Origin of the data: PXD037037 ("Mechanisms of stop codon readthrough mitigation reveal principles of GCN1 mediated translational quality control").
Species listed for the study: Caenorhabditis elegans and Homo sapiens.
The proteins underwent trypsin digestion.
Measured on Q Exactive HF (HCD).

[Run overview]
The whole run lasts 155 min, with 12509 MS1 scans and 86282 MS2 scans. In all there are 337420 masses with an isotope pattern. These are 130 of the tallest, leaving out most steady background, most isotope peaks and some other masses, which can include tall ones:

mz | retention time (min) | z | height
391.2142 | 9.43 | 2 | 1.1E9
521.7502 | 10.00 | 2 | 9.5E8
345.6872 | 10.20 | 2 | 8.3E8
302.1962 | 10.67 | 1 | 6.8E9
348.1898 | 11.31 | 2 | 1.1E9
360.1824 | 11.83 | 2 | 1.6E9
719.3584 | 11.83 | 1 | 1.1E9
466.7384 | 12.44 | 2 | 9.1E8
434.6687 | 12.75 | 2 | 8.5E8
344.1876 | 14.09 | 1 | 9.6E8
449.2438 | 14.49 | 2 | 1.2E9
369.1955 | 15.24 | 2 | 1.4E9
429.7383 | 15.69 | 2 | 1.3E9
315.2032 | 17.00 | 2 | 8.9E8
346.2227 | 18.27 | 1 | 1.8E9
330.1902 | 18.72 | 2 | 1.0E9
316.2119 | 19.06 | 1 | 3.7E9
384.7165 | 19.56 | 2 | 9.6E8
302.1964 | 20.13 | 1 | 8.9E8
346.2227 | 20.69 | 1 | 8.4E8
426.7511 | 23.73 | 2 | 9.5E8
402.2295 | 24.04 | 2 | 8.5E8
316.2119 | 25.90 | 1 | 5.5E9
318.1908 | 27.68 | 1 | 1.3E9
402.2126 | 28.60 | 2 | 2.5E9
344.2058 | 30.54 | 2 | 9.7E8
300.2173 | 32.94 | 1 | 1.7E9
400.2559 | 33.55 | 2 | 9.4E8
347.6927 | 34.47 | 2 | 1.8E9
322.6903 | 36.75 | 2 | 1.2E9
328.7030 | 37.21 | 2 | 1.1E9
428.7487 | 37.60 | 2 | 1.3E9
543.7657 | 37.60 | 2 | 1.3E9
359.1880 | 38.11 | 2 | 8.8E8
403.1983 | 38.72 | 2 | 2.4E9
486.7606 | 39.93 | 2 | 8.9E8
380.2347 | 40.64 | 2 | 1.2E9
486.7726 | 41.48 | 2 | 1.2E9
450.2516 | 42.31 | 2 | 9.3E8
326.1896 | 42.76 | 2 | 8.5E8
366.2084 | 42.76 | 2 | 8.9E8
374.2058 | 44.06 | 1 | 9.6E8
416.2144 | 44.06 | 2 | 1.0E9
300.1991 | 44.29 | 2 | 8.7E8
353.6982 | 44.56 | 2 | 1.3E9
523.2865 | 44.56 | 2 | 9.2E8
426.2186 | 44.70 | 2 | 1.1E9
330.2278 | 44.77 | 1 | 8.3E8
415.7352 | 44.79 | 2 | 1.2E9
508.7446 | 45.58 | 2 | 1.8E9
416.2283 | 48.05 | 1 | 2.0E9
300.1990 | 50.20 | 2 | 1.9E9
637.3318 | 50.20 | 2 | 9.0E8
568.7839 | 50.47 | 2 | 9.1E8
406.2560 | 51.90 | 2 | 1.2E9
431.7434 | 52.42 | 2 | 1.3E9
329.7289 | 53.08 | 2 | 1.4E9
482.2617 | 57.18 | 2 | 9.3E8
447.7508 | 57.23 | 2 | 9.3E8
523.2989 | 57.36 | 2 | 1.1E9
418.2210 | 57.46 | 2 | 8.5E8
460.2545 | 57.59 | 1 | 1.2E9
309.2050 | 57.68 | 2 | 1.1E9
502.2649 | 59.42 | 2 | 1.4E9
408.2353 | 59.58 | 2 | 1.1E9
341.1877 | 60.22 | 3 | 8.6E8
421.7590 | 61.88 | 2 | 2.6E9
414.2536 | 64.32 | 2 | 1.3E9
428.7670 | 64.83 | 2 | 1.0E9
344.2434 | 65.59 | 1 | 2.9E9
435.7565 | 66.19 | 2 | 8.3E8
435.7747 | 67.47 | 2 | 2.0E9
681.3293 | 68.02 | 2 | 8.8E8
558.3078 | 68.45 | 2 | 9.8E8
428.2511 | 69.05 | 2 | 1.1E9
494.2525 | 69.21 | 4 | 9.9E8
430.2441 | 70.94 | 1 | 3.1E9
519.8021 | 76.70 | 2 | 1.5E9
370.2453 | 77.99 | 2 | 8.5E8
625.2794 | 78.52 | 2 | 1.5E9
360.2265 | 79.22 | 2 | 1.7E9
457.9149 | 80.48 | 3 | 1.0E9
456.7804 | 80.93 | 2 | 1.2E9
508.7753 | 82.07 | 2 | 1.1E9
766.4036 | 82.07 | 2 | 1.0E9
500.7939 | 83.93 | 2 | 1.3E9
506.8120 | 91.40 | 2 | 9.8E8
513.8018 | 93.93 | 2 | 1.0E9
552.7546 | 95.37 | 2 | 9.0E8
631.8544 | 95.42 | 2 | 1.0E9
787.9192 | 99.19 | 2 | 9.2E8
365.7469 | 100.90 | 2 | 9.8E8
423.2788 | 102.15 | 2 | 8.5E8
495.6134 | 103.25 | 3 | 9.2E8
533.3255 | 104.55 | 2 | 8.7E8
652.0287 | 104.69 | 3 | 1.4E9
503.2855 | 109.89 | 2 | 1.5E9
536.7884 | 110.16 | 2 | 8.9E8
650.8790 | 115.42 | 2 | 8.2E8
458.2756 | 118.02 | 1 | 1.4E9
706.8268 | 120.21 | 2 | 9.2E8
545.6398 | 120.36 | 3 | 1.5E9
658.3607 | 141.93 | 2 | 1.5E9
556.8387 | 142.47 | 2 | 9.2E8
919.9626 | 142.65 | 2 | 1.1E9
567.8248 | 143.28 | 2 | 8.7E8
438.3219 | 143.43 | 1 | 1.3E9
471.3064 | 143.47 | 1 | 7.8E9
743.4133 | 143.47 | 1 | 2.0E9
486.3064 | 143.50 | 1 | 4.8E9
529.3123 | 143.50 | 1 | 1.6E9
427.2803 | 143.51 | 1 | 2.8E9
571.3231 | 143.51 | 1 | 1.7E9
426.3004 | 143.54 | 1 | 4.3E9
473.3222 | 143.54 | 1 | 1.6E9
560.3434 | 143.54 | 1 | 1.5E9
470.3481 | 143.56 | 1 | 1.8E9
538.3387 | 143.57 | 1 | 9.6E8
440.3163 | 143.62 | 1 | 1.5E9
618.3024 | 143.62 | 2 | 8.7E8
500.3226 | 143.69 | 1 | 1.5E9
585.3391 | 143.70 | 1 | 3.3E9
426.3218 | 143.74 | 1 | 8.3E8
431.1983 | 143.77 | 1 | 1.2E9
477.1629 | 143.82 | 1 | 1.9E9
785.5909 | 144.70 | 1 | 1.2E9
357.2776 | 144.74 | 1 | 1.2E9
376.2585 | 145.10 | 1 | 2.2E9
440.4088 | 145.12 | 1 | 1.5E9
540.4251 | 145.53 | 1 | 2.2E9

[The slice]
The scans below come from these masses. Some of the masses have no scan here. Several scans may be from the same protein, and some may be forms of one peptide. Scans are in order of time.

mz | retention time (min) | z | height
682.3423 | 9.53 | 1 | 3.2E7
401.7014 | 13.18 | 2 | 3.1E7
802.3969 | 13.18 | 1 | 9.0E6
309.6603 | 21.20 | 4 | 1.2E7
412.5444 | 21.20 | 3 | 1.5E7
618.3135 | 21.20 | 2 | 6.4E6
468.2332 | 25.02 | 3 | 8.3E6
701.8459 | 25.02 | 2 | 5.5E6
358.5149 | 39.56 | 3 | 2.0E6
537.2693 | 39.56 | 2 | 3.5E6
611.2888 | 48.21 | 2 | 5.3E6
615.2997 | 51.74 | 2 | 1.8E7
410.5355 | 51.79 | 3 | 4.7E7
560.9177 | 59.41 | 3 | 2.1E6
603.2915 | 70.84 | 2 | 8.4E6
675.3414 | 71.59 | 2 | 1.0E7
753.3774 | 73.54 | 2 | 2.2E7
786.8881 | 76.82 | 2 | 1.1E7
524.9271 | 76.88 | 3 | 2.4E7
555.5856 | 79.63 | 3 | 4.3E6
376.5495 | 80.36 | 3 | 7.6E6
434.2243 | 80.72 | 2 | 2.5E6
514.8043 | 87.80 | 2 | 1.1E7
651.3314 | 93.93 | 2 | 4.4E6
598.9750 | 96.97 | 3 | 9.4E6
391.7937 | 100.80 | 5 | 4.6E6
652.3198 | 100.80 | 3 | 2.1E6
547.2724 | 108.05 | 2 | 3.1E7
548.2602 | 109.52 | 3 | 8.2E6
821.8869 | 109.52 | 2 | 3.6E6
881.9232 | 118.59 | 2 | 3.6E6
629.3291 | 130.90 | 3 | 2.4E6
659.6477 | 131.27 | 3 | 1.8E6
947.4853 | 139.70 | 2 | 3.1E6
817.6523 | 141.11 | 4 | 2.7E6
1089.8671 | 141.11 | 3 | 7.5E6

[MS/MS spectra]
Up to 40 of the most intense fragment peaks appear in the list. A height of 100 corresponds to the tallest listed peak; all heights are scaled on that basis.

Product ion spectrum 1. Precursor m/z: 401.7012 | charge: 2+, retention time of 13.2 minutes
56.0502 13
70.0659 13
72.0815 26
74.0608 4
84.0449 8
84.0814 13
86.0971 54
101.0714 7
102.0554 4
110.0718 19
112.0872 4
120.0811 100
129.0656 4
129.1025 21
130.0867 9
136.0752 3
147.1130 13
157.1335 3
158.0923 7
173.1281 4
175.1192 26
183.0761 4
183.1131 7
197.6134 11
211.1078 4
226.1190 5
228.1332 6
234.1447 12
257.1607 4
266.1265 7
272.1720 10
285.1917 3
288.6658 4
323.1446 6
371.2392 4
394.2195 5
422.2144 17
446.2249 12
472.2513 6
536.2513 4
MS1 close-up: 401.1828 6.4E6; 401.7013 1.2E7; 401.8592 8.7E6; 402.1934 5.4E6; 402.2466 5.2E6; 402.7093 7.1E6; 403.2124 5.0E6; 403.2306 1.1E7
Peak annotations: 147.1130 [y1 +K], 234.1447 [y2 +S], 446.2249 [y4 +PD], 228.1332 [b2 +LN], 129.1025 [y1-H2O], 130.0867 [y1-NH3], 211.1078 [b2-NH3], 70.0659 [Imm-P], 84.0449 [Imm-E-H2O], 84.0814 [Imm-K-NH3], 86.0971 [Imm-L/I], 102.0554 [Imm-E]
Putative peptide: LNEPDSK
Estimated confidence: 0.95

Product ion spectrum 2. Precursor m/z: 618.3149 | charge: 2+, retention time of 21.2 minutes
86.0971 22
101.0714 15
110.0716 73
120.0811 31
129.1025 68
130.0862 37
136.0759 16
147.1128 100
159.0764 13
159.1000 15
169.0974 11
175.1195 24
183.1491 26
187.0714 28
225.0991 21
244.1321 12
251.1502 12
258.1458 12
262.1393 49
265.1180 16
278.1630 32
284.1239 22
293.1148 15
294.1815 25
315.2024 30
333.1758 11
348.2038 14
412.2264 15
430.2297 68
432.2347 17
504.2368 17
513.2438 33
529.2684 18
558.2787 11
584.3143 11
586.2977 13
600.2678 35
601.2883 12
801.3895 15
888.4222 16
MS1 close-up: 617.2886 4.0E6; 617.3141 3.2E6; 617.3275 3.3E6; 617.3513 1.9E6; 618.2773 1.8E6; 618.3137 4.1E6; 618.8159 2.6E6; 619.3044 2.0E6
Peak annotations: 147.1128 [y1 +K], 262.1393 [y2 +D], 333.1758 [y3 +A], 430.2297 [y4 +P], 801.3895 [y7 +HSF], 888.4222 [y8 +S], 513.2438 [y9(2+) +H], 348.2038 [b3 +PLH], 129.1025 [y1-H2O], 130.0862 [y1-NH3], 244.1321 [y2-H2O], 504.2368 [y9-H2O(2+)], 183.1491 [a2], 159.0764 [int(AD-CO)], 169.0974 [int(PA)], 187.0714 [int(AD)], 225.0991 [int(HS)], 251.1502 [int(LH)], 284.1239 [int(PAD)], 86.0971 [Imm-L/I], 110.0716 [Imm-H], 120.0811 [Imm-F]
Putative peptide: PLHSHSFPADK
Estimated confidence: 0.99

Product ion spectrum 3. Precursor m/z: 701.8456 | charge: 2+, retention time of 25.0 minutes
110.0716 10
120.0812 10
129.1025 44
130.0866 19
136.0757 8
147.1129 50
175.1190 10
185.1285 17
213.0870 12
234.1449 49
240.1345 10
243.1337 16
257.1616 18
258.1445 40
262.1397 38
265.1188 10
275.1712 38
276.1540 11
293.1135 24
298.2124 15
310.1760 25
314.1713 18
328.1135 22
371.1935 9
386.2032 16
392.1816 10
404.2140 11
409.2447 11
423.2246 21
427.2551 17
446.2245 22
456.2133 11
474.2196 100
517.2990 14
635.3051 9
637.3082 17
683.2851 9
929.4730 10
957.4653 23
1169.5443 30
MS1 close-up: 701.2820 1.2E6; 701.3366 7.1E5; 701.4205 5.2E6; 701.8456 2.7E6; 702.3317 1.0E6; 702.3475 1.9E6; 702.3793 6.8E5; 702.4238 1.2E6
Compared with scan 1, the neutral mass is about 600.29 Da heavier. The peaks in common include that scan's y1, y2 and y4.
Peak annotations: 147.1129 [y1 +K], 234.1449 [y2 +S], 446.2245 [y4 +PD], 957.4653 [b8], 1169.5443 [b10 +PD], 129.1025 [y1-H2O], 130.0866 [y1-NH3], 929.4730 [a8]
Putative peptide: VSEERLNEPDSK
Estimated confidence: 0.90

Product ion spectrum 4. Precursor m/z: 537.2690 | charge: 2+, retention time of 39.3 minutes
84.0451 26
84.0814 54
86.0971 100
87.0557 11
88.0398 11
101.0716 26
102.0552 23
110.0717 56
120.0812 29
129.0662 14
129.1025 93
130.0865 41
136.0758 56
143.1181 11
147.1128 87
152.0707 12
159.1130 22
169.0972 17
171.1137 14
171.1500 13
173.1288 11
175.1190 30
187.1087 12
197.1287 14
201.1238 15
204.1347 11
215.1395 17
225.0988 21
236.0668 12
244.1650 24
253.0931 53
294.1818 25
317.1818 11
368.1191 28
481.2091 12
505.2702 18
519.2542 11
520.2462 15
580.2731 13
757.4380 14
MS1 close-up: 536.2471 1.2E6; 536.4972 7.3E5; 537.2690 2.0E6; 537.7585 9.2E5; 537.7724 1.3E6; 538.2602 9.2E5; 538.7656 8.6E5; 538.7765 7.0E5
Peak annotations: 147.1128 [y1 +K], 253.0931 [b2 +DH], 368.1191 [b3 +D], 481.2091 [b4 +I], 580.2731 [b5 +V], 129.1025 [y1-H2O], 130.0865 [y1-NH3], 317.1818 [y3-CH4SO], 88.0398 [a1], 225.0988 [a2], 505.2702 [precursor-CH4SO(2+)], 84.0814 [Imm-K-NH3], 86.0971 [Imm-L/I], 110.0717 [Imm-H]
Putative peptide: DHDIVLSM(+15.99)K
Estimated confidence: 0.99

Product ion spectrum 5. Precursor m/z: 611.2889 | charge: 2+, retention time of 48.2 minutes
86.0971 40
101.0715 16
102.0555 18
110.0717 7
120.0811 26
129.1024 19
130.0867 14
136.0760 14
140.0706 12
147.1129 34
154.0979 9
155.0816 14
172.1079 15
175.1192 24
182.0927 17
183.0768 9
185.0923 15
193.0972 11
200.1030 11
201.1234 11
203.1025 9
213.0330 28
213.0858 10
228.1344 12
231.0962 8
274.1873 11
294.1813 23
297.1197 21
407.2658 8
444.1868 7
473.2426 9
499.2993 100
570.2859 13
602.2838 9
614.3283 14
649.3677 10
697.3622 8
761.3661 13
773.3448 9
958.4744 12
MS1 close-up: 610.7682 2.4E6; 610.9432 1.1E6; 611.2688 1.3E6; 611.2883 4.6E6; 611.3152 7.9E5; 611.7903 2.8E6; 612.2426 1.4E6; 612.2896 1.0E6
Peak annotations: 175.1192 [y1 +R], 274.1873 [y2 +V], 499.2993 [y4 +PQ], 614.3283 [y5 +D], 761.3661 [y6 +M(+15.99)], 200.1030 [b2 +QA], 697.3622 [y6-CH4SO], 958.4744 [y8-CH4SO], 182.0927 [b2-H2O], 183.0768 [b2-NH3], 297.1197 [b3-NH3], 444.1868 [b4-NH3], 101.0715 [a1], 172.1079 [a2], 602.2838 [precursor-H2O(2+)], 185.0923 [int(DP-CO)], 213.0858 [int(DP)], 228.1344 [int(QV)], 120.0811 [Imm-F]
Putative peptide: QANFM(+15.99)DPQVR
Estimated confidence: 0.99

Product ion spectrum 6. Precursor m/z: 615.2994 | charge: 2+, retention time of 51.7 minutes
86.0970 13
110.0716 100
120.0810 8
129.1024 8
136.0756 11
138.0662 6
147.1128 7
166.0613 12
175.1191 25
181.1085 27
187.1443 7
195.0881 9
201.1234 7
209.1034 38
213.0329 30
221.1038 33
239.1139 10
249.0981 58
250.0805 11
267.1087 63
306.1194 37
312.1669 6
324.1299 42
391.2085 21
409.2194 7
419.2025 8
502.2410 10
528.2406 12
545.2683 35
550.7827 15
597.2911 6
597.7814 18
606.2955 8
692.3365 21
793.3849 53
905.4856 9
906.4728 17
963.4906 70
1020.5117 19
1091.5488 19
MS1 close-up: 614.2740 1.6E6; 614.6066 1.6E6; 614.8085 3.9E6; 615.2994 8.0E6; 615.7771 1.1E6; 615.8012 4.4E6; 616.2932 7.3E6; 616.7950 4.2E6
Peak annotations: 175.1191 [y1 +R], 545.2683 [y5], 692.3365 [y6 +F], 793.3849 [y7 +T], 906.4728 [y8 +I], 963.4906 [y9 +G], 550.7827 [y10(2+) +H], 267.1087 [b2 +EH], 324.1299 [b3 +G], 528.2406 [b10(2+)], 249.0981 [b2-H2O], 306.1194 [b3-H2O], 419.2025 [b4-H2O], 239.1139 [a2], 606.2955 [precursor-H2O(2+)], 195.0881 [int(HG)], 409.2194 [int(HGIT)], 86.0970 [Imm-L/I], 110.0716 [Imm-H], 120.0810 [Imm-F]
Putative peptide: EHGITFPSGER
Estimated confidence: 0.99

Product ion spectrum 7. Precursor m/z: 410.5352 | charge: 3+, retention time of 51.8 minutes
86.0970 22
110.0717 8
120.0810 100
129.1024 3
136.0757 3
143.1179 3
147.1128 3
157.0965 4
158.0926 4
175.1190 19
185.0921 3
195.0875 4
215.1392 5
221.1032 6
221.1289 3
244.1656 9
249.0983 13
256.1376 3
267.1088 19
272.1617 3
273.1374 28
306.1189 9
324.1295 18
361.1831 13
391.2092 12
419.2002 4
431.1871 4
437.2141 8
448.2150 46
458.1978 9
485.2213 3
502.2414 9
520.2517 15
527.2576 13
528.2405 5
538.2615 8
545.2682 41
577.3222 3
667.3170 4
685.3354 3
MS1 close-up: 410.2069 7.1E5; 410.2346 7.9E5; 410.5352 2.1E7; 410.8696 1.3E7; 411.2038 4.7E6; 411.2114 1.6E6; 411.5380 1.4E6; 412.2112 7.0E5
Same neutral mass as scan 6, in a different charge state and at about the same time. Recurring here: scan 6's b2, b3, b10(2+), y1 and y5.
Peak annotations: 175.1190 [y1 +R], 361.1831 [y3 +GE], 448.2150 [y4 +S], 545.2682 [y5 +P], 273.1374 [y5(2+)], 267.1088 [b2 +EH], 324.1295 [b3 +G], 437.2141 [b4 +I], 538.2615 [b5 +T], 685.3354 [b6 +F], 528.2405 [b10(2+)], 158.0926 [y1-NH3], 431.1871 [y4-NH3], 527.2576 [y5-H2O], 249.0983 [b2-H2O], 306.1189 [b3-H2O], 419.2002 [b4-H2O], 520.2517 [b5-H2O], 667.3170 [b6-H2O], 157.0965 [int(PS-CO)], 185.0921 [int(PS)], 195.0875 [int(HG)], 215.1392 [int(IT)], 272.1617 [int(GIT)], 86.0970 [Imm-L/I], 110.0717 [Imm-H], 120.0810 [Imm-F]
Putative peptide: EHGITFPSGER
Estimated confidence: 0.99

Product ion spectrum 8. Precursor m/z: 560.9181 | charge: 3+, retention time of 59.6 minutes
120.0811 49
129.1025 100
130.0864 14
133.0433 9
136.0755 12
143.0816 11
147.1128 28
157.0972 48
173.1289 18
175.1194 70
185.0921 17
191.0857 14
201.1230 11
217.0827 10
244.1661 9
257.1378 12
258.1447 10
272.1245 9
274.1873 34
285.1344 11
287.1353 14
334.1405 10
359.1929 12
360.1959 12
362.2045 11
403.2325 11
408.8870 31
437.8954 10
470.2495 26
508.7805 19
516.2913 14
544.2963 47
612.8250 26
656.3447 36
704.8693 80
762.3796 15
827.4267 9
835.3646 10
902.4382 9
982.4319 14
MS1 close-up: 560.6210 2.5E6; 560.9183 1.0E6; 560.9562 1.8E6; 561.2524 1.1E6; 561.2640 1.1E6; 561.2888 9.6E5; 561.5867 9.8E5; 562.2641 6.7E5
Peak annotations: 147.1128 [y1 +K], 185.0921 [b2 +SP], 129.1025 [y1-H2O], 130.0864 [y1-NH3], 157.0972 [a2], 120.0811 [Imm-F], 133.0433 [Imm-C(cam)]
Putative peptide: SPETVAFAC(+57.02)EAM(+15.99)HSK
Estimated confidence: 0.60

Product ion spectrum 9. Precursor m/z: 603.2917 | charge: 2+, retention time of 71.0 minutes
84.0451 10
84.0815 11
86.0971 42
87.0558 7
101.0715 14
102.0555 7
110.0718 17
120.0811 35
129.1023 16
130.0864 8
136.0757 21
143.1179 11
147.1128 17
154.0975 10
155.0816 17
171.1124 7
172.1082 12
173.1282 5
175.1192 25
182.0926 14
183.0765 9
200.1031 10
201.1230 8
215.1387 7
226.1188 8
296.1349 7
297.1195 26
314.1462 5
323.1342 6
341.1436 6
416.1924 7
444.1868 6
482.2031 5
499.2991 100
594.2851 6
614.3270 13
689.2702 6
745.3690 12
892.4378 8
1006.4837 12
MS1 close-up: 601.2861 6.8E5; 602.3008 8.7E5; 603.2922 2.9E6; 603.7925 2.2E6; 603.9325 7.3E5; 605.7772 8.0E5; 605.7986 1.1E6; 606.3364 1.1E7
Relative to scan 5, the neutral mass is about 15.99 Da lighter. Shared peaks include scan 5's b2, y1, y4 and y5. Shifted by that mass: scan 5's y6 to 745.3690.
Peak annotations: 175.1192 [y1 +R], 499.2991 [y4 +PQV], 614.3270 [y5 +D], 745.3690 [y6 +M], 892.4378 [y7 +F], 1006.4837 [y8 +N], 200.1031 [b2 +QA], 314.1462 [b3 +N], 182.0926 [b2-H2O], 183.0765 [b2-NH3], 296.1349 [b3-H2O], 297.1195 [b3-NH3], 444.1868 [b4-NH3], 689.2702 [b6-H2O], 101.0715 [a1], 172.1082 [a2], 594.2851 [precursor-H2O(2+)], 226.1188 [int(PQ)], 341.1436 [int(DPQ)], 84.0451 [Imm-Q-NH3], 87.0558 [Imm-N], 120.0811 [Imm-F]
Putative peptide: QANFMDPQVR
Estimated confidence: 0.99

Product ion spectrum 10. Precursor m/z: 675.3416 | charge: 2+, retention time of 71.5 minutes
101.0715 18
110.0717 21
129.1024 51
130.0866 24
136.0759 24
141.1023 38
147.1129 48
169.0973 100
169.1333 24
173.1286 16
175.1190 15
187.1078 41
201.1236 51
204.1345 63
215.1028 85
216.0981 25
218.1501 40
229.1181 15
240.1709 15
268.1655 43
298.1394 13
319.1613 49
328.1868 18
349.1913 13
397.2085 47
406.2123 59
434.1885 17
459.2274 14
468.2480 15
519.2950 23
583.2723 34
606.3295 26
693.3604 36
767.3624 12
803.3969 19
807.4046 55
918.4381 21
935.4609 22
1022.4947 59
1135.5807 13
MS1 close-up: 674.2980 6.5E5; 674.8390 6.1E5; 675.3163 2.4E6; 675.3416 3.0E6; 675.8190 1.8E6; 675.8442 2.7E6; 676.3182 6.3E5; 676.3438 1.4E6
Peak annotations: 147.1129 [y1 +K], 218.1501 [y2 +A], 349.1913 [y3 +M], 406.2123 [y4 +G], 519.2950 [y5 +L], 606.3295 [y6 +S], 693.3604 [y7 +S], 807.4046 [y8 +N], 935.4609 [y9 +Q], 1022.4947 [y10 +S], 1135.5807 [y11 +L], 215.1028 [b2 +VD], 328.1868 [b3 +L], 129.1024 [y1-H2O], 130.0866 [y1-NH3], 201.1236 [y2-NH3], 918.4381 [y9-NH3], 459.2274 [y9-H2O(2+)], 397.2085 [b4-H2O], 187.1078 [a2], 216.0981 [int(SQ)], 229.1181 [int(DL)], 101.0715 [Imm-Q]
Putative peptide: VDLSQNSSLGMAK
Estimated confidence: 0.99

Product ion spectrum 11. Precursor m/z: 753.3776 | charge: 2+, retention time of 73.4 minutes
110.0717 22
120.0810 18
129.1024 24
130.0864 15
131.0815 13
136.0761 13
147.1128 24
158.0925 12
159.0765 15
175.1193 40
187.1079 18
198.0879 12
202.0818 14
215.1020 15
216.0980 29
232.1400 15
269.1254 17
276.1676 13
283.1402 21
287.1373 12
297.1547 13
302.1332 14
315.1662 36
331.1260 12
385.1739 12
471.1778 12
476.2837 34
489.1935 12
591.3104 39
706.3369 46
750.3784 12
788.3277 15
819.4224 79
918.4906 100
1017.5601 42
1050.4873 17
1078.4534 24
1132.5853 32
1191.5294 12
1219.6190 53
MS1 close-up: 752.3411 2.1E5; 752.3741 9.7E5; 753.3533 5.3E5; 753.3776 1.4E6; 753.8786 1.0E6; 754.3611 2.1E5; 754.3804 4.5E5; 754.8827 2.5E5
Peak annotations: 175.1193 [y1 +R], 276.1676 [y2 +T], 476.2837 [y4 +TV], 591.3104 [y5 +D], 706.3369 [y6 +D], 819.4224 [y7 +L], 918.4906 [y8 +V], 1017.5601 [y9 +V], 1132.5853 [y10 +D], 1219.6190 [y11 +S], 159.0765 [b2 +AS], 287.1373 [b3 +Q], 489.1935 [b5 +SD], 158.0925 [y1-NH3], 269.1254 [b3-H2O], 131.0815 [a2], 187.1079 [int(DV-CO)], 198.0879 [int(SQ-H2O)], 215.1020 [int(DV)], 216.0980 [int(SQ)], 302.1332 [int(SDV)], 331.1260 [int(QSD)]
Putative peptide: ASQSDVVLDDTVTR
Estimated confidence: 0.99

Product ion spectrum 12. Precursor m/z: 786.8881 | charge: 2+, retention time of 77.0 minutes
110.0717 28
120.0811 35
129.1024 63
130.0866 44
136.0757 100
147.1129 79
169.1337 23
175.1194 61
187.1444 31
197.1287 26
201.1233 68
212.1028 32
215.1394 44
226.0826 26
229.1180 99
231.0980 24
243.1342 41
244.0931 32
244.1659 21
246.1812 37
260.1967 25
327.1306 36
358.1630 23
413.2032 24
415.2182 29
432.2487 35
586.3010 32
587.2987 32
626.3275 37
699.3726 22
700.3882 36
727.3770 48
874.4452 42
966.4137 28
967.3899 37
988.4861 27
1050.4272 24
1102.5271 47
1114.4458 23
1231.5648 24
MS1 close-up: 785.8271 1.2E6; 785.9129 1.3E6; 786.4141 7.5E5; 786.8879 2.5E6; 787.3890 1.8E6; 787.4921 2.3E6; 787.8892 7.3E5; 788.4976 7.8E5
Peak annotations: 147.1129 [y1 +K], 246.1812 [y2 +V], 432.2487 [y4 +GE], 626.3275 [y6 +GH], 727.3770 [y7 +T], 874.4452 [y8 +F], 988.4861 [y9 +N], 1102.5271 [y10 +N], 1231.5648 [y11 +E], 229.1180 [b2 +ID], 129.1024 [y1-H2O], 130.0866 [y1-NH3], 415.2182 [y4-NH3], 201.1233 [a2], 215.1394 [int(LE-CO)], 226.0826 [int(EN-H2O)], 243.1342 [int(LE)], 244.0931 [int(EN)], 358.1630 [int(DLE)], 110.0717 [Imm-H], 120.0811 [Imm-F]
Putative peptide: IDLENNFTGHGEVK
Estimated confidence: 0.99

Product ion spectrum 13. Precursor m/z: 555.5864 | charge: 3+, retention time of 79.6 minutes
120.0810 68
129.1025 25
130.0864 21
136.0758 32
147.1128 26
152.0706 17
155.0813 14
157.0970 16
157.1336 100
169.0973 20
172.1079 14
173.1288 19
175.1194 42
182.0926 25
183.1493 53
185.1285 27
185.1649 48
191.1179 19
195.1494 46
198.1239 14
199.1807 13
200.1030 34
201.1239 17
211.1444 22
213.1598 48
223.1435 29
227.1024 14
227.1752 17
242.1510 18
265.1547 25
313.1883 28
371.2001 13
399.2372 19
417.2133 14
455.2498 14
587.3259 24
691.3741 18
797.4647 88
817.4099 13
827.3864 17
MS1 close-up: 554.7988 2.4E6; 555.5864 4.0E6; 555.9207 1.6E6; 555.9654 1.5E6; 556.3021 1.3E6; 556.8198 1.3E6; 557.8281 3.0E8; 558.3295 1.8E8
Peak annotations: 147.1128 [y1 +K], 371.2001 [y3 +HS], 129.1025 [y1-H2O], 130.0864 [y1-NH3], 157.0970 [a2], 120.0810 [Imm-F]
Putative peptide: SPETVAFAC(+57.02)EAMHSK
Estimated confidence: 0.60

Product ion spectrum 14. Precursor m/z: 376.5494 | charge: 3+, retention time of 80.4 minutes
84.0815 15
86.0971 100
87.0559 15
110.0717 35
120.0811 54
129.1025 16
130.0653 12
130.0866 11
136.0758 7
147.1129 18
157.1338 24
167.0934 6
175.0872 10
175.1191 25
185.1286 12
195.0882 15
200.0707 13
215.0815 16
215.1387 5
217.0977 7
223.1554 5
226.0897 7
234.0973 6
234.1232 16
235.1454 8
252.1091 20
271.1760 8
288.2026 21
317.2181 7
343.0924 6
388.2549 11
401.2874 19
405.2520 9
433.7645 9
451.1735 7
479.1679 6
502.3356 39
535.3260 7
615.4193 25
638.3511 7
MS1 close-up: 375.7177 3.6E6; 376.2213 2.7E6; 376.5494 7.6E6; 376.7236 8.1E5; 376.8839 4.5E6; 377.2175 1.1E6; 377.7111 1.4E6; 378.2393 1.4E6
Peak annotations: 175.1191 [y1 +R], 288.2026 [y2 +I], 401.2874 [y3 +L], 502.3356 [y4 +T], 615.4193 [y5 +I], 405.2520 [y7(2+) +GH], 433.7645 [y8(2+) +G], 271.1760 [y2-NH3], 87.0559 [a1], 234.1232 [a2], 167.0934 [int(GH-CO)], 195.0882 [int(GH)], 215.1387 [int(IT)], 252.1091 [int(GGH)], 86.0971 [Imm-L/I], 110.0717 [Imm-H], 120.0811 [Imm-F]
Putative peptide: NFGGHITLIR
Estimated confidence: 0.99

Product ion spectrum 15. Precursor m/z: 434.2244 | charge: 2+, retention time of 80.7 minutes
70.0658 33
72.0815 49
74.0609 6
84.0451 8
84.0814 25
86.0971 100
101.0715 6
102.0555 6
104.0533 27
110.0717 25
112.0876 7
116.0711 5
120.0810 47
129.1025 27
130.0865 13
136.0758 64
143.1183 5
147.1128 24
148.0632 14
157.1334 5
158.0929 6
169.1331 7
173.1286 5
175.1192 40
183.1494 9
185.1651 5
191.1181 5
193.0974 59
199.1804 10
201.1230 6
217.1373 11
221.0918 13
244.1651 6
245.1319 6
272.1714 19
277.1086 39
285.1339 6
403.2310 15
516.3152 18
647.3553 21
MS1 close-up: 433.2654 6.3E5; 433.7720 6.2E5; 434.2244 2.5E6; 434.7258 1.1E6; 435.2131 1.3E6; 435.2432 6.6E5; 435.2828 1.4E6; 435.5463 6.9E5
Peak annotations: 175.1192 [y1 +R], 403.2310 [y3 +LD], 516.3152 [y4 +L], 647.3553 [y5 +M], 221.0918 [b2 +GY], 158.0929 [y1-NH3], 193.0974 [a2], 217.1373 [int(ML-CO)], 245.1319 [int(ML)], 86.0971 [Imm-L/I], 104.0533 [Imm-M], 112.0876 [Imm-R-NH3], 136.0758 [Imm-Y]
Putative peptide: GYMLLDR
Estimated confidence: 0.95

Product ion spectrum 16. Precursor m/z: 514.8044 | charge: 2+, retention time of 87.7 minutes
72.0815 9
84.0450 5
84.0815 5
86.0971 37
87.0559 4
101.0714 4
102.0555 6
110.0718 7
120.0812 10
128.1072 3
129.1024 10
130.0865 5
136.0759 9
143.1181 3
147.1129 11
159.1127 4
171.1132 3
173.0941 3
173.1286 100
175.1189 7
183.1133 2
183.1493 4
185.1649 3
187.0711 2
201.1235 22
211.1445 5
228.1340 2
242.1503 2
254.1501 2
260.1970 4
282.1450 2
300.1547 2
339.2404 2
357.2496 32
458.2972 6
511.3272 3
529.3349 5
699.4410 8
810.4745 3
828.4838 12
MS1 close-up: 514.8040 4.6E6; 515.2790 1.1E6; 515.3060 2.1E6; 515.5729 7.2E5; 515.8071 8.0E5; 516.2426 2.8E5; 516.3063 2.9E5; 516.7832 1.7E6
Peak annotations: 147.1129 [y1 +K], 260.1970 [y2 +L], 357.2496 [y3 +P], 458.2972 [y4 +T], 529.3349 [y5 +A], 699.4410 [y7 +GI], 828.4838 [y8 +E], 201.1235 [b2 +SI], 129.1024 [y1-H2O], 130.0865 [y1-NH3], 339.2404 [y3-H2O], 511.3272 [y5-H2O], 810.4745 [y8-H2O], 183.1133 [b2-H2O], 173.1286 [a2], 143.1181 [int(GI-CO)], 171.1132 [int(GI)], 173.0941 [int(AT)], 183.1493 [int(PL-CO)], 187.0711 [int(EG)], 211.1445 [int(PL)], 242.1503 [int(GIA)], 282.1450 [int(IEG-H2O)], 300.1547 [int(IEG)], 84.0450 [Imm-E-H2O], 84.0815 [Imm-K-NH3], 86.0971 [Imm-L/I], 102.0555 [Imm-E]
Putative peptide: SIEGIATPLK
Estimated confidence: 0.99

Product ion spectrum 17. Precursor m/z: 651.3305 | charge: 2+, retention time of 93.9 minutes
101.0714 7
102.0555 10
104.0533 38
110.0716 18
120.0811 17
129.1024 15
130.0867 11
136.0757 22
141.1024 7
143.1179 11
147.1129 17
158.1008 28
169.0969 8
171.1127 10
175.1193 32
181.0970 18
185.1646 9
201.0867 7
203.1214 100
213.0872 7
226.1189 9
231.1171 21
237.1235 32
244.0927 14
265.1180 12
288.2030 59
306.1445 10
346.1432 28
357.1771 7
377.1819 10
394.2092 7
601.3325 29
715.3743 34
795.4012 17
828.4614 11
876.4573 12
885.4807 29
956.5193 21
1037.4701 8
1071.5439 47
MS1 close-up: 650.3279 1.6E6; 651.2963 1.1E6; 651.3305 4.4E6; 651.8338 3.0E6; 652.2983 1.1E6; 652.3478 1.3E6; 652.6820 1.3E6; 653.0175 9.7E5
Peak annotations: 175.1193 [y1 +R], 288.2030 [y2 +L], 601.3325 [y5 +PTD], 715.3743 [y6 +N], 828.4614 [y7 +I], 885.4807 [y8 +G], 956.5193 [y9 +A], 1071.5439 [y10 +D], 231.1171 [b2 +MV], 346.1432 [b3 +D], 203.1214 [a2], 143.1179 [int(GI-CO)], 171.1127 [int(GI)], 244.0927 [int(DAG)], 357.1771 [int(DAGI)], 104.0533 [Imm-M]
Putative peptide: MVDAGINPTDLR
Estimated confidence: 0.99

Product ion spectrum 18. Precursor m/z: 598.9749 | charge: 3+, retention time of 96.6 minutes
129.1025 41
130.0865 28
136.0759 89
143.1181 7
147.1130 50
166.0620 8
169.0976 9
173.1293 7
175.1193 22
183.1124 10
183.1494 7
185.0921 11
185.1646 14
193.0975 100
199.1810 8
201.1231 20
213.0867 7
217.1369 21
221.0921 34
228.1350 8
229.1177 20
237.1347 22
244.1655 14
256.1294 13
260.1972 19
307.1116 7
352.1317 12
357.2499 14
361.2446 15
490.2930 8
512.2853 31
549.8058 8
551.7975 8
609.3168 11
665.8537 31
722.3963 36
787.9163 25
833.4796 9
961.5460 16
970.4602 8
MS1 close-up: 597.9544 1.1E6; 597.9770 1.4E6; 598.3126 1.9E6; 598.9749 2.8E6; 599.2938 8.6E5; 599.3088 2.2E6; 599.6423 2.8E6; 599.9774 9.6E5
Peak annotations: 147.1130 [y1 +K], 260.1972 [y2 +L], 361.2446 [y3 +T], 490.2930 [y4 +E], 551.7975 [y9(2+)], 609.3168 [y10(2+) +D], 665.8537 [y11(2+) +L], 722.3963 [y12(2+) +L], 787.9163 [y13(2+) +M], 221.0921 [b2 +GY], 352.1317 [b3 +M], 129.1025 [y1-H2O], 130.0865 [y1-NH3], 237.1347 [y4-NH3(2+)], 193.0975 [a2], 201.1231 [int(LD-CO)], 229.1177 [int(LD)], 136.0759 [Imm-Y]
Putative peptide: GYMLLDRENNVETLK
Estimated confidence: 0.99

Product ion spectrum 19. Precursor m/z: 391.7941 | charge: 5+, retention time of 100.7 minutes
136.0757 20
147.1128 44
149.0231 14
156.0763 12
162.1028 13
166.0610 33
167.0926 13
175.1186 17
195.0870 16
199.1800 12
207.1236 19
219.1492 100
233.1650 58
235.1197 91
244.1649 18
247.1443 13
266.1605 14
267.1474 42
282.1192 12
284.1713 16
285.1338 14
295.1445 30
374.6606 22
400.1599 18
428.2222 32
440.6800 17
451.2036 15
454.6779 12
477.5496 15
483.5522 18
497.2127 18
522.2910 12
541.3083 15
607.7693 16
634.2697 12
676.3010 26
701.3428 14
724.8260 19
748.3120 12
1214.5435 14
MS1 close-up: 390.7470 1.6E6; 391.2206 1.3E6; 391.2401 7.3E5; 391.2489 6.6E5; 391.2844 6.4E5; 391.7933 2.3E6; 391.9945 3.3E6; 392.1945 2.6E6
Peak annotations: 147.1128 [y1 +K], 284.1713 [y2 +H], 428.2222 [y4 +SG], 541.3083 [y5 +L], 701.3428 [y6 +C(+57.02)], 1214.5435 [y10], 607.7693 [y10(2+)], 676.3010 [y11(2+) +H], 451.2036 [y11(3+)], 724.8260 [y12(2+) +P], 483.5522 [y12(3+)], 266.1605 [y2-H2O], 267.1474 [y2-NH3], 233.1650 [a2], 282.1192 [int(SGH)], 400.1599 [int(HFD)], 497.2127 [int(PHFD)], 634.2697 [int(PHFDH)], 748.3120 [int(PHFDHN)]
Putative peptide: IFFVPHFDHNC(+57.02)LSGHK
Estimated confidence: 0.99

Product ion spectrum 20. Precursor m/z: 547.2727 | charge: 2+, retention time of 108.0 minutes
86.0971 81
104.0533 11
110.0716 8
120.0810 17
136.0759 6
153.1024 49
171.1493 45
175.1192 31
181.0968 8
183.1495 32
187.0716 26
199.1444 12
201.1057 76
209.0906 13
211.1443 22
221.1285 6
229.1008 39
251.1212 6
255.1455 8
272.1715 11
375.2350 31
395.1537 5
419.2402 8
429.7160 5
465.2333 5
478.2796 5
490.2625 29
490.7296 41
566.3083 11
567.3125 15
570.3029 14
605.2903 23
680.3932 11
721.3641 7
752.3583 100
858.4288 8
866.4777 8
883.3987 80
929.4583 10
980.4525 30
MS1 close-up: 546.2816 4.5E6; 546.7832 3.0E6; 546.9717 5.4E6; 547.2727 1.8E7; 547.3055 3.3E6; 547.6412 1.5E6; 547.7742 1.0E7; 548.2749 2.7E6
Peak annotations: 175.1192 [y1 +R], 375.2350 [y3 +SL], 490.2625 [y4 +D], 605.2903 [y5 +D], 752.3583 [y6 +F], 883.3987 [y7 +M], 980.4525 [y8 +P], 490.7296 [y8(2+)], 211.1443 [b2 +IP], 183.1495 [a2], 201.1057 [int(PM-CO)], 229.1008 [int(PM)], 86.0971 [Imm-L/I], 104.0533 [Imm-M], 120.0810 [Imm-F]
Putative peptide: IPMFDDSLR
Estimated confidence: 0.99

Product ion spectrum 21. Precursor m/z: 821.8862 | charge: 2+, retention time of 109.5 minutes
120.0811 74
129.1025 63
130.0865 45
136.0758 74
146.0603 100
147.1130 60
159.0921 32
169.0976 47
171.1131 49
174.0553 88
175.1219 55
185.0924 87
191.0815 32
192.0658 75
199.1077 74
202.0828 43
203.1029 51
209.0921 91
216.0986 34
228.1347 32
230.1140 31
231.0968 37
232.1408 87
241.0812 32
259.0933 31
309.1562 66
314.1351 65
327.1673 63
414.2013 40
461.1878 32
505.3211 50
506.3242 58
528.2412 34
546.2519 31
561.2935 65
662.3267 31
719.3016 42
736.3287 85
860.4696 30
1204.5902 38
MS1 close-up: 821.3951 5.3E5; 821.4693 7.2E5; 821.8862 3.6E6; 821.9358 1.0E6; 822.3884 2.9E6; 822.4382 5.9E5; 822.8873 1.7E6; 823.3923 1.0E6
Peak annotations: 175.1219 [y1 +R], 232.1408 [y2 +G], 561.2935 [y5 +TID], 860.4696 [y7 +WL], 1204.5902 [y10 +TQD], 662.3267 [y11-H2O(2+)], 159.0921 [Imm-W]
Putative peptide: WDHTQDWLTIDGR
Estimated confidence: 0.90

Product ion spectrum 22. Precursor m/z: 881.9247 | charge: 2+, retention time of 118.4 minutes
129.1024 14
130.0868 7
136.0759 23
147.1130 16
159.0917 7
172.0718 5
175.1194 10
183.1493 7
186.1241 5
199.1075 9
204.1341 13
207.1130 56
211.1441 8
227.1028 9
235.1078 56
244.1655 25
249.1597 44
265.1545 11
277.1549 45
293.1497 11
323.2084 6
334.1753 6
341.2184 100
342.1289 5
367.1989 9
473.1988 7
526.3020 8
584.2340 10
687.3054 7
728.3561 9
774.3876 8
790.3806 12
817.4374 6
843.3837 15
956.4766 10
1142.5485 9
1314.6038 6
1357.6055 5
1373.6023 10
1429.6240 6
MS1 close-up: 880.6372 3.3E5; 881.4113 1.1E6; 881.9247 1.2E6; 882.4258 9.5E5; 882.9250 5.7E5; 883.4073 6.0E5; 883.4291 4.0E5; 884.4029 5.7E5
Peak annotations: 147.1130 [y1 +K], 204.1341 [y2 +G], 367.1989 [y3 +Y], 790.3806 [y6 +P(+15.99)FY], 1373.6023 [y11], 687.3054 [y11(2+)], 277.1549 [b2 +IY], 129.1024 [y1-H2O], 130.0868 [y1-NH3], 186.1241 [y2-H2O], 249.1597 [a2], 342.1289 [int(PED)], 584.2340 [int(PEDNQ)], 136.0759 [Imm-Y]
Putative peptide: IYIPEDNQP(+15.99)FYYGK
Estimated confidence: 0.20
Alternative assignments: IYIP(+15.99)EDNQPFYYGK (confidence 0.15)
Too few site-determining ions to place the modification firmly.

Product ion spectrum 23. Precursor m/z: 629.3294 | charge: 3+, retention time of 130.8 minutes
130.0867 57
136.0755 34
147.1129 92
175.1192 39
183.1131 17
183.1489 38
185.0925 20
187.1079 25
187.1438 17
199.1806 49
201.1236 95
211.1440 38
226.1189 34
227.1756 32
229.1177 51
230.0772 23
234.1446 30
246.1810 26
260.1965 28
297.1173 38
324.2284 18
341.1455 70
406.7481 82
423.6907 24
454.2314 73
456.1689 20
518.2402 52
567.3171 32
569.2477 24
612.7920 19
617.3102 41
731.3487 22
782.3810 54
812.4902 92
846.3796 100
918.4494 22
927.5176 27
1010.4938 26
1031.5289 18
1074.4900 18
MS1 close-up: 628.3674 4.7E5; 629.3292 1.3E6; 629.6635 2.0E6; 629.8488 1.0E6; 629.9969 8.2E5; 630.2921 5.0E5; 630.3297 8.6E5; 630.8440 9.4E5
Peak annotations: 147.1129 [y1 +K], 246.1810 [y2 +V], 812.4902 [y7], 406.7481 [y7(2+)], 927.5176 [y8 +D], 518.2402 [b4], 617.3102 [b5 +V], 731.3487 [b6 +N], 846.3796 [b7 +D], 423.6907 [b7(2+)], 1074.4900 [b9 +LD], 130.0867 [y1-NH3], 782.3810 [b7-CH4SO], 1010.4938 [b9-CH4SO], 341.1455 [int(DPQ)], 454.2314 [int(LDPQ)], 567.3171 [int(PQDII)]
Putative peptide: M(+15.99)RVDVNDLDPQDIIVK
Estimated confidence: 0.99

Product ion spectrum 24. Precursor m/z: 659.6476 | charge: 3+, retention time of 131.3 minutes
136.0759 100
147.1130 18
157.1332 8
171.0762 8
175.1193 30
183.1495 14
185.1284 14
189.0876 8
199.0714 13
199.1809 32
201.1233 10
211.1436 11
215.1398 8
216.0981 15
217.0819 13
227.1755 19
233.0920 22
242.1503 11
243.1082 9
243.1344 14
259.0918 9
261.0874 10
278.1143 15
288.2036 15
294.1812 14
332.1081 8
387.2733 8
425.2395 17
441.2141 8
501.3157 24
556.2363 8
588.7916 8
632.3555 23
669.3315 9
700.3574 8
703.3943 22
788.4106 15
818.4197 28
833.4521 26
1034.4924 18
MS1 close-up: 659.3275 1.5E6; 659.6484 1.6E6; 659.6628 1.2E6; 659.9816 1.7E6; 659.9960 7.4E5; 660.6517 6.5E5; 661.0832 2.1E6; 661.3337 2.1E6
Peak annotations: 147.1130 [y1 +K], 294.1812 [y2 +F], 441.2141 [y3 +M(+15.99)], 556.2363 [y4 +D], 669.3315 [y5 +L], 588.7916 [y9(2+)], 278.1143 [b2 +YN], 261.0874 [b2-NH3], 136.0759 [Imm-Y]
Putative peptide: YNQFFTHEQLLDM(+15.99)FK
Estimated confidence: 0.99

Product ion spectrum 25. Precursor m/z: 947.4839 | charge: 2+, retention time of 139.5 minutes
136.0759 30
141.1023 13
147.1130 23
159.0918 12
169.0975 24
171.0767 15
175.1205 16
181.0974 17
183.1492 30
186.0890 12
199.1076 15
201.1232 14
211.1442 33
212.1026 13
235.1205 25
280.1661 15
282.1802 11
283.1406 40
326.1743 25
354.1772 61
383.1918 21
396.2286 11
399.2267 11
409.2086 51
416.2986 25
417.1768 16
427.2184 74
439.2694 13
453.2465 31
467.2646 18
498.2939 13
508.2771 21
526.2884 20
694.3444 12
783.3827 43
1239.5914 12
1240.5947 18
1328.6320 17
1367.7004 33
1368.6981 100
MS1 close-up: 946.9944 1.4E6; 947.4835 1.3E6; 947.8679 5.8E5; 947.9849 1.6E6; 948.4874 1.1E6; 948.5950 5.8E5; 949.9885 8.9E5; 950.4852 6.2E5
Peak annotations: 783.3827 [y7], 1328.6320 [y12], 211.1442 [b2 +IP], 282.1802 [b3 +A], 396.2286 [b4 +N], 467.2646 [b5 +A], 183.1492 [a2], 439.2694 [a5]
Putative peptide: IPANAVTIEMAPHSLMQA
Estimated confidence: 0.85

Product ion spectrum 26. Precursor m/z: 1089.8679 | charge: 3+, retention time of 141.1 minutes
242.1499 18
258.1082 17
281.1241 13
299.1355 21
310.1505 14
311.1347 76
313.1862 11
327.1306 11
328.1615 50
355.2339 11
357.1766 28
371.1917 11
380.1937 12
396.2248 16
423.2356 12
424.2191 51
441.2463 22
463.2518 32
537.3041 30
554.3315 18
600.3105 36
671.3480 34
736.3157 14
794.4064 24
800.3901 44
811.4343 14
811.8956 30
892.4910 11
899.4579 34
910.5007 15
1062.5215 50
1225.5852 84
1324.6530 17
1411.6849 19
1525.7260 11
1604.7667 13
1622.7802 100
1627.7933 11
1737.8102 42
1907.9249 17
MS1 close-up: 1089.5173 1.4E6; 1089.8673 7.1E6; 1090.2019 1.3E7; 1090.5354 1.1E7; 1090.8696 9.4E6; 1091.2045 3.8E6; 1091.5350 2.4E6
Peak annotations: 463.2518 [y5], 600.3105 [y6 +H], 671.3480 [y7 +A], 800.3901 [y8 +E], 899.4579 [y9 +V], 1062.5215 [y10 +Y], 1225.5852 [y11 +Y], 1324.6530 [y12 +V], 1411.6849 [y13 +S], 1525.7260 [y14 +N], 1622.7802 [y15 +P], 811.8956 [y15(2+)], 1737.8102 [y16 +D], 1907.9249 [y18 +GI], 328.1615 [b3 +QAQ], 441.2463 [b4 +L], 554.3315 [b5 +L], 811.4343 [b7 +QE], 910.5007 [b8 +V], 1604.7667 [y15-H2O], 310.1505 [b3-H2O], 311.1347 [b3-NH3], 423.2356 [b4-H2O], 424.2191 [b4-NH3], 537.3041 [b5-NH3], 794.4064 [b7-NH3], 892.4910 [b8-H2O], 1627.7933 [b15-H2O], 242.1499 [int(QL)], 258.1082 [int(QE)], 281.1241 [int(PNS-H2O)], 299.1355 [int(PNS)], 313.1862 [int(AQL)], 327.1306 [int(DPN)], 355.2339 [int(QLL)], 357.1766 [int(QEV)], 371.1917 [int(LQE)]
Putative peptide: QAQLLQEVYSEAGIDPNSVYYVEAHGTGTK
Estimated confidence: 0.99

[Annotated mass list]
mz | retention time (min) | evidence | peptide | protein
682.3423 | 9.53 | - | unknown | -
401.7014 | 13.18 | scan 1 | LNEPDSK | fasn-1
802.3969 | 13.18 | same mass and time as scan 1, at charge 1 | LNEPDSK | fasn-1
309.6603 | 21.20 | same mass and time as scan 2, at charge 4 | PLHSHSFPADK | fasn-1
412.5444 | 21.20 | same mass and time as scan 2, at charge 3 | PLHSHSFPADK | fasn-1
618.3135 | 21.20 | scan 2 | PLHSHSFPADK | fasn-1
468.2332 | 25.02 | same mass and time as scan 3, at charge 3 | VSEERLNEPDSK | fasn-1
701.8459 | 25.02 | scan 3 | VSEERLNEPDSK | fasn-1
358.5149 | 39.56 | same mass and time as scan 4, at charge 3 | DHDIVLSM(+15.99)K | fasn-1
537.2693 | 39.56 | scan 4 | DHDIVLSM(+15.99)K | fasn-1
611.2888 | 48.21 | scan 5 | QANFM(+15.99)DPQVR | fasn-1
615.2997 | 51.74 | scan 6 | EHGITFPSGER | fasn-1
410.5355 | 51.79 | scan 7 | EHGITFPSGER | fasn-1
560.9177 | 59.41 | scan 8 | SPETVAFAC(+57.02)EAM(+15.99)HSK (uncertain) | fasn-1, if the peptide is right
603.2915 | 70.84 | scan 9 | QANFMDPQVR | fasn-1
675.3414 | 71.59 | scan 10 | VDLSQNSSLGMAK | fasn-1
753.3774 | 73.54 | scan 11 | ASQSDVVLDDTVTR | fasn-1
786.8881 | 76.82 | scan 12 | IDLENNFTGHGEVK | fasn-1
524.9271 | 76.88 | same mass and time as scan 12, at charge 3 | IDLENNFTGHGEVK | fasn-1
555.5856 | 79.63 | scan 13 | SPETVAFAC(+57.02)EAMHSK (uncertain) | fasn-1, if the peptide is right
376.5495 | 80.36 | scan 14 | NFGGHITLIR | fasn-1
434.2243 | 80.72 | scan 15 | GYMLLDR | fasn-1
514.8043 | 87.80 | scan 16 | SIEGIATPLK | fasn-1
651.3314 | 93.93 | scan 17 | MVDAGINPTDLR | fasn-1
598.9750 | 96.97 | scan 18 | GYMLLDRENNVETLK | fasn-1
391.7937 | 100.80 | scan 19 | IFFVPHFDHNC(+57.02)LSGHK | fasn-1
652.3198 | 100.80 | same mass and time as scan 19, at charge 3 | IFFVPHFDHNC(+57.02)LSGHK | fasn-1
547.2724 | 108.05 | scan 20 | IPMFDDSLR | fasn-1
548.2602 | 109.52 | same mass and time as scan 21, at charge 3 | WDHTQDWLTIDGR | fasn-1
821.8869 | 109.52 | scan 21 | WDHTQDWLTIDGR | fasn-1
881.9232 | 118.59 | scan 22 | IYIPEDNQP(+15.99)FYYGK (only a guess) | fasn-1, if the peptide is right
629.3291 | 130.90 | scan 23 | M(+15.99)RVDVNDLDPQDIIVK | fasn-1
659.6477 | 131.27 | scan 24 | YNQFFTHEQLLDM(+15.99)FK | fasn-1
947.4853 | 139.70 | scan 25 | IPANAVTIEMAPHSLMQA | fasn-1
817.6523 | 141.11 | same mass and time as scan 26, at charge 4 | QAQLLQEVYSEAGIDPNSVYYVEAHGTGTK | fasn-1
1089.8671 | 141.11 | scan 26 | QAQLLQEVYSEAGIDPNSVYYVEAHGTGTK | fasn-1

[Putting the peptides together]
- Scans 1, 2, 3, 4, 5, 6, 7, 9, 10, 11, 12, 14, 15, 16, 17, 18, 19, 20, 21, 23, 24, 25 and 26: 21 peptides of Fatty acid synthase (fasn-1, P91871). These scans cover residues 107-116, 126-137, 294-334, 504-518, 552-560, 792-809, 881-893, 1163-1178, 1226-1239, 1366-1379, 1444-1458, 1510-1521, 1862-1874, 1918-1928, 2261-2269, 2326-2341, 2356-2365 and 2549-2558 of its 2613 residues. Scans 8, 13 and 22 may belong here too.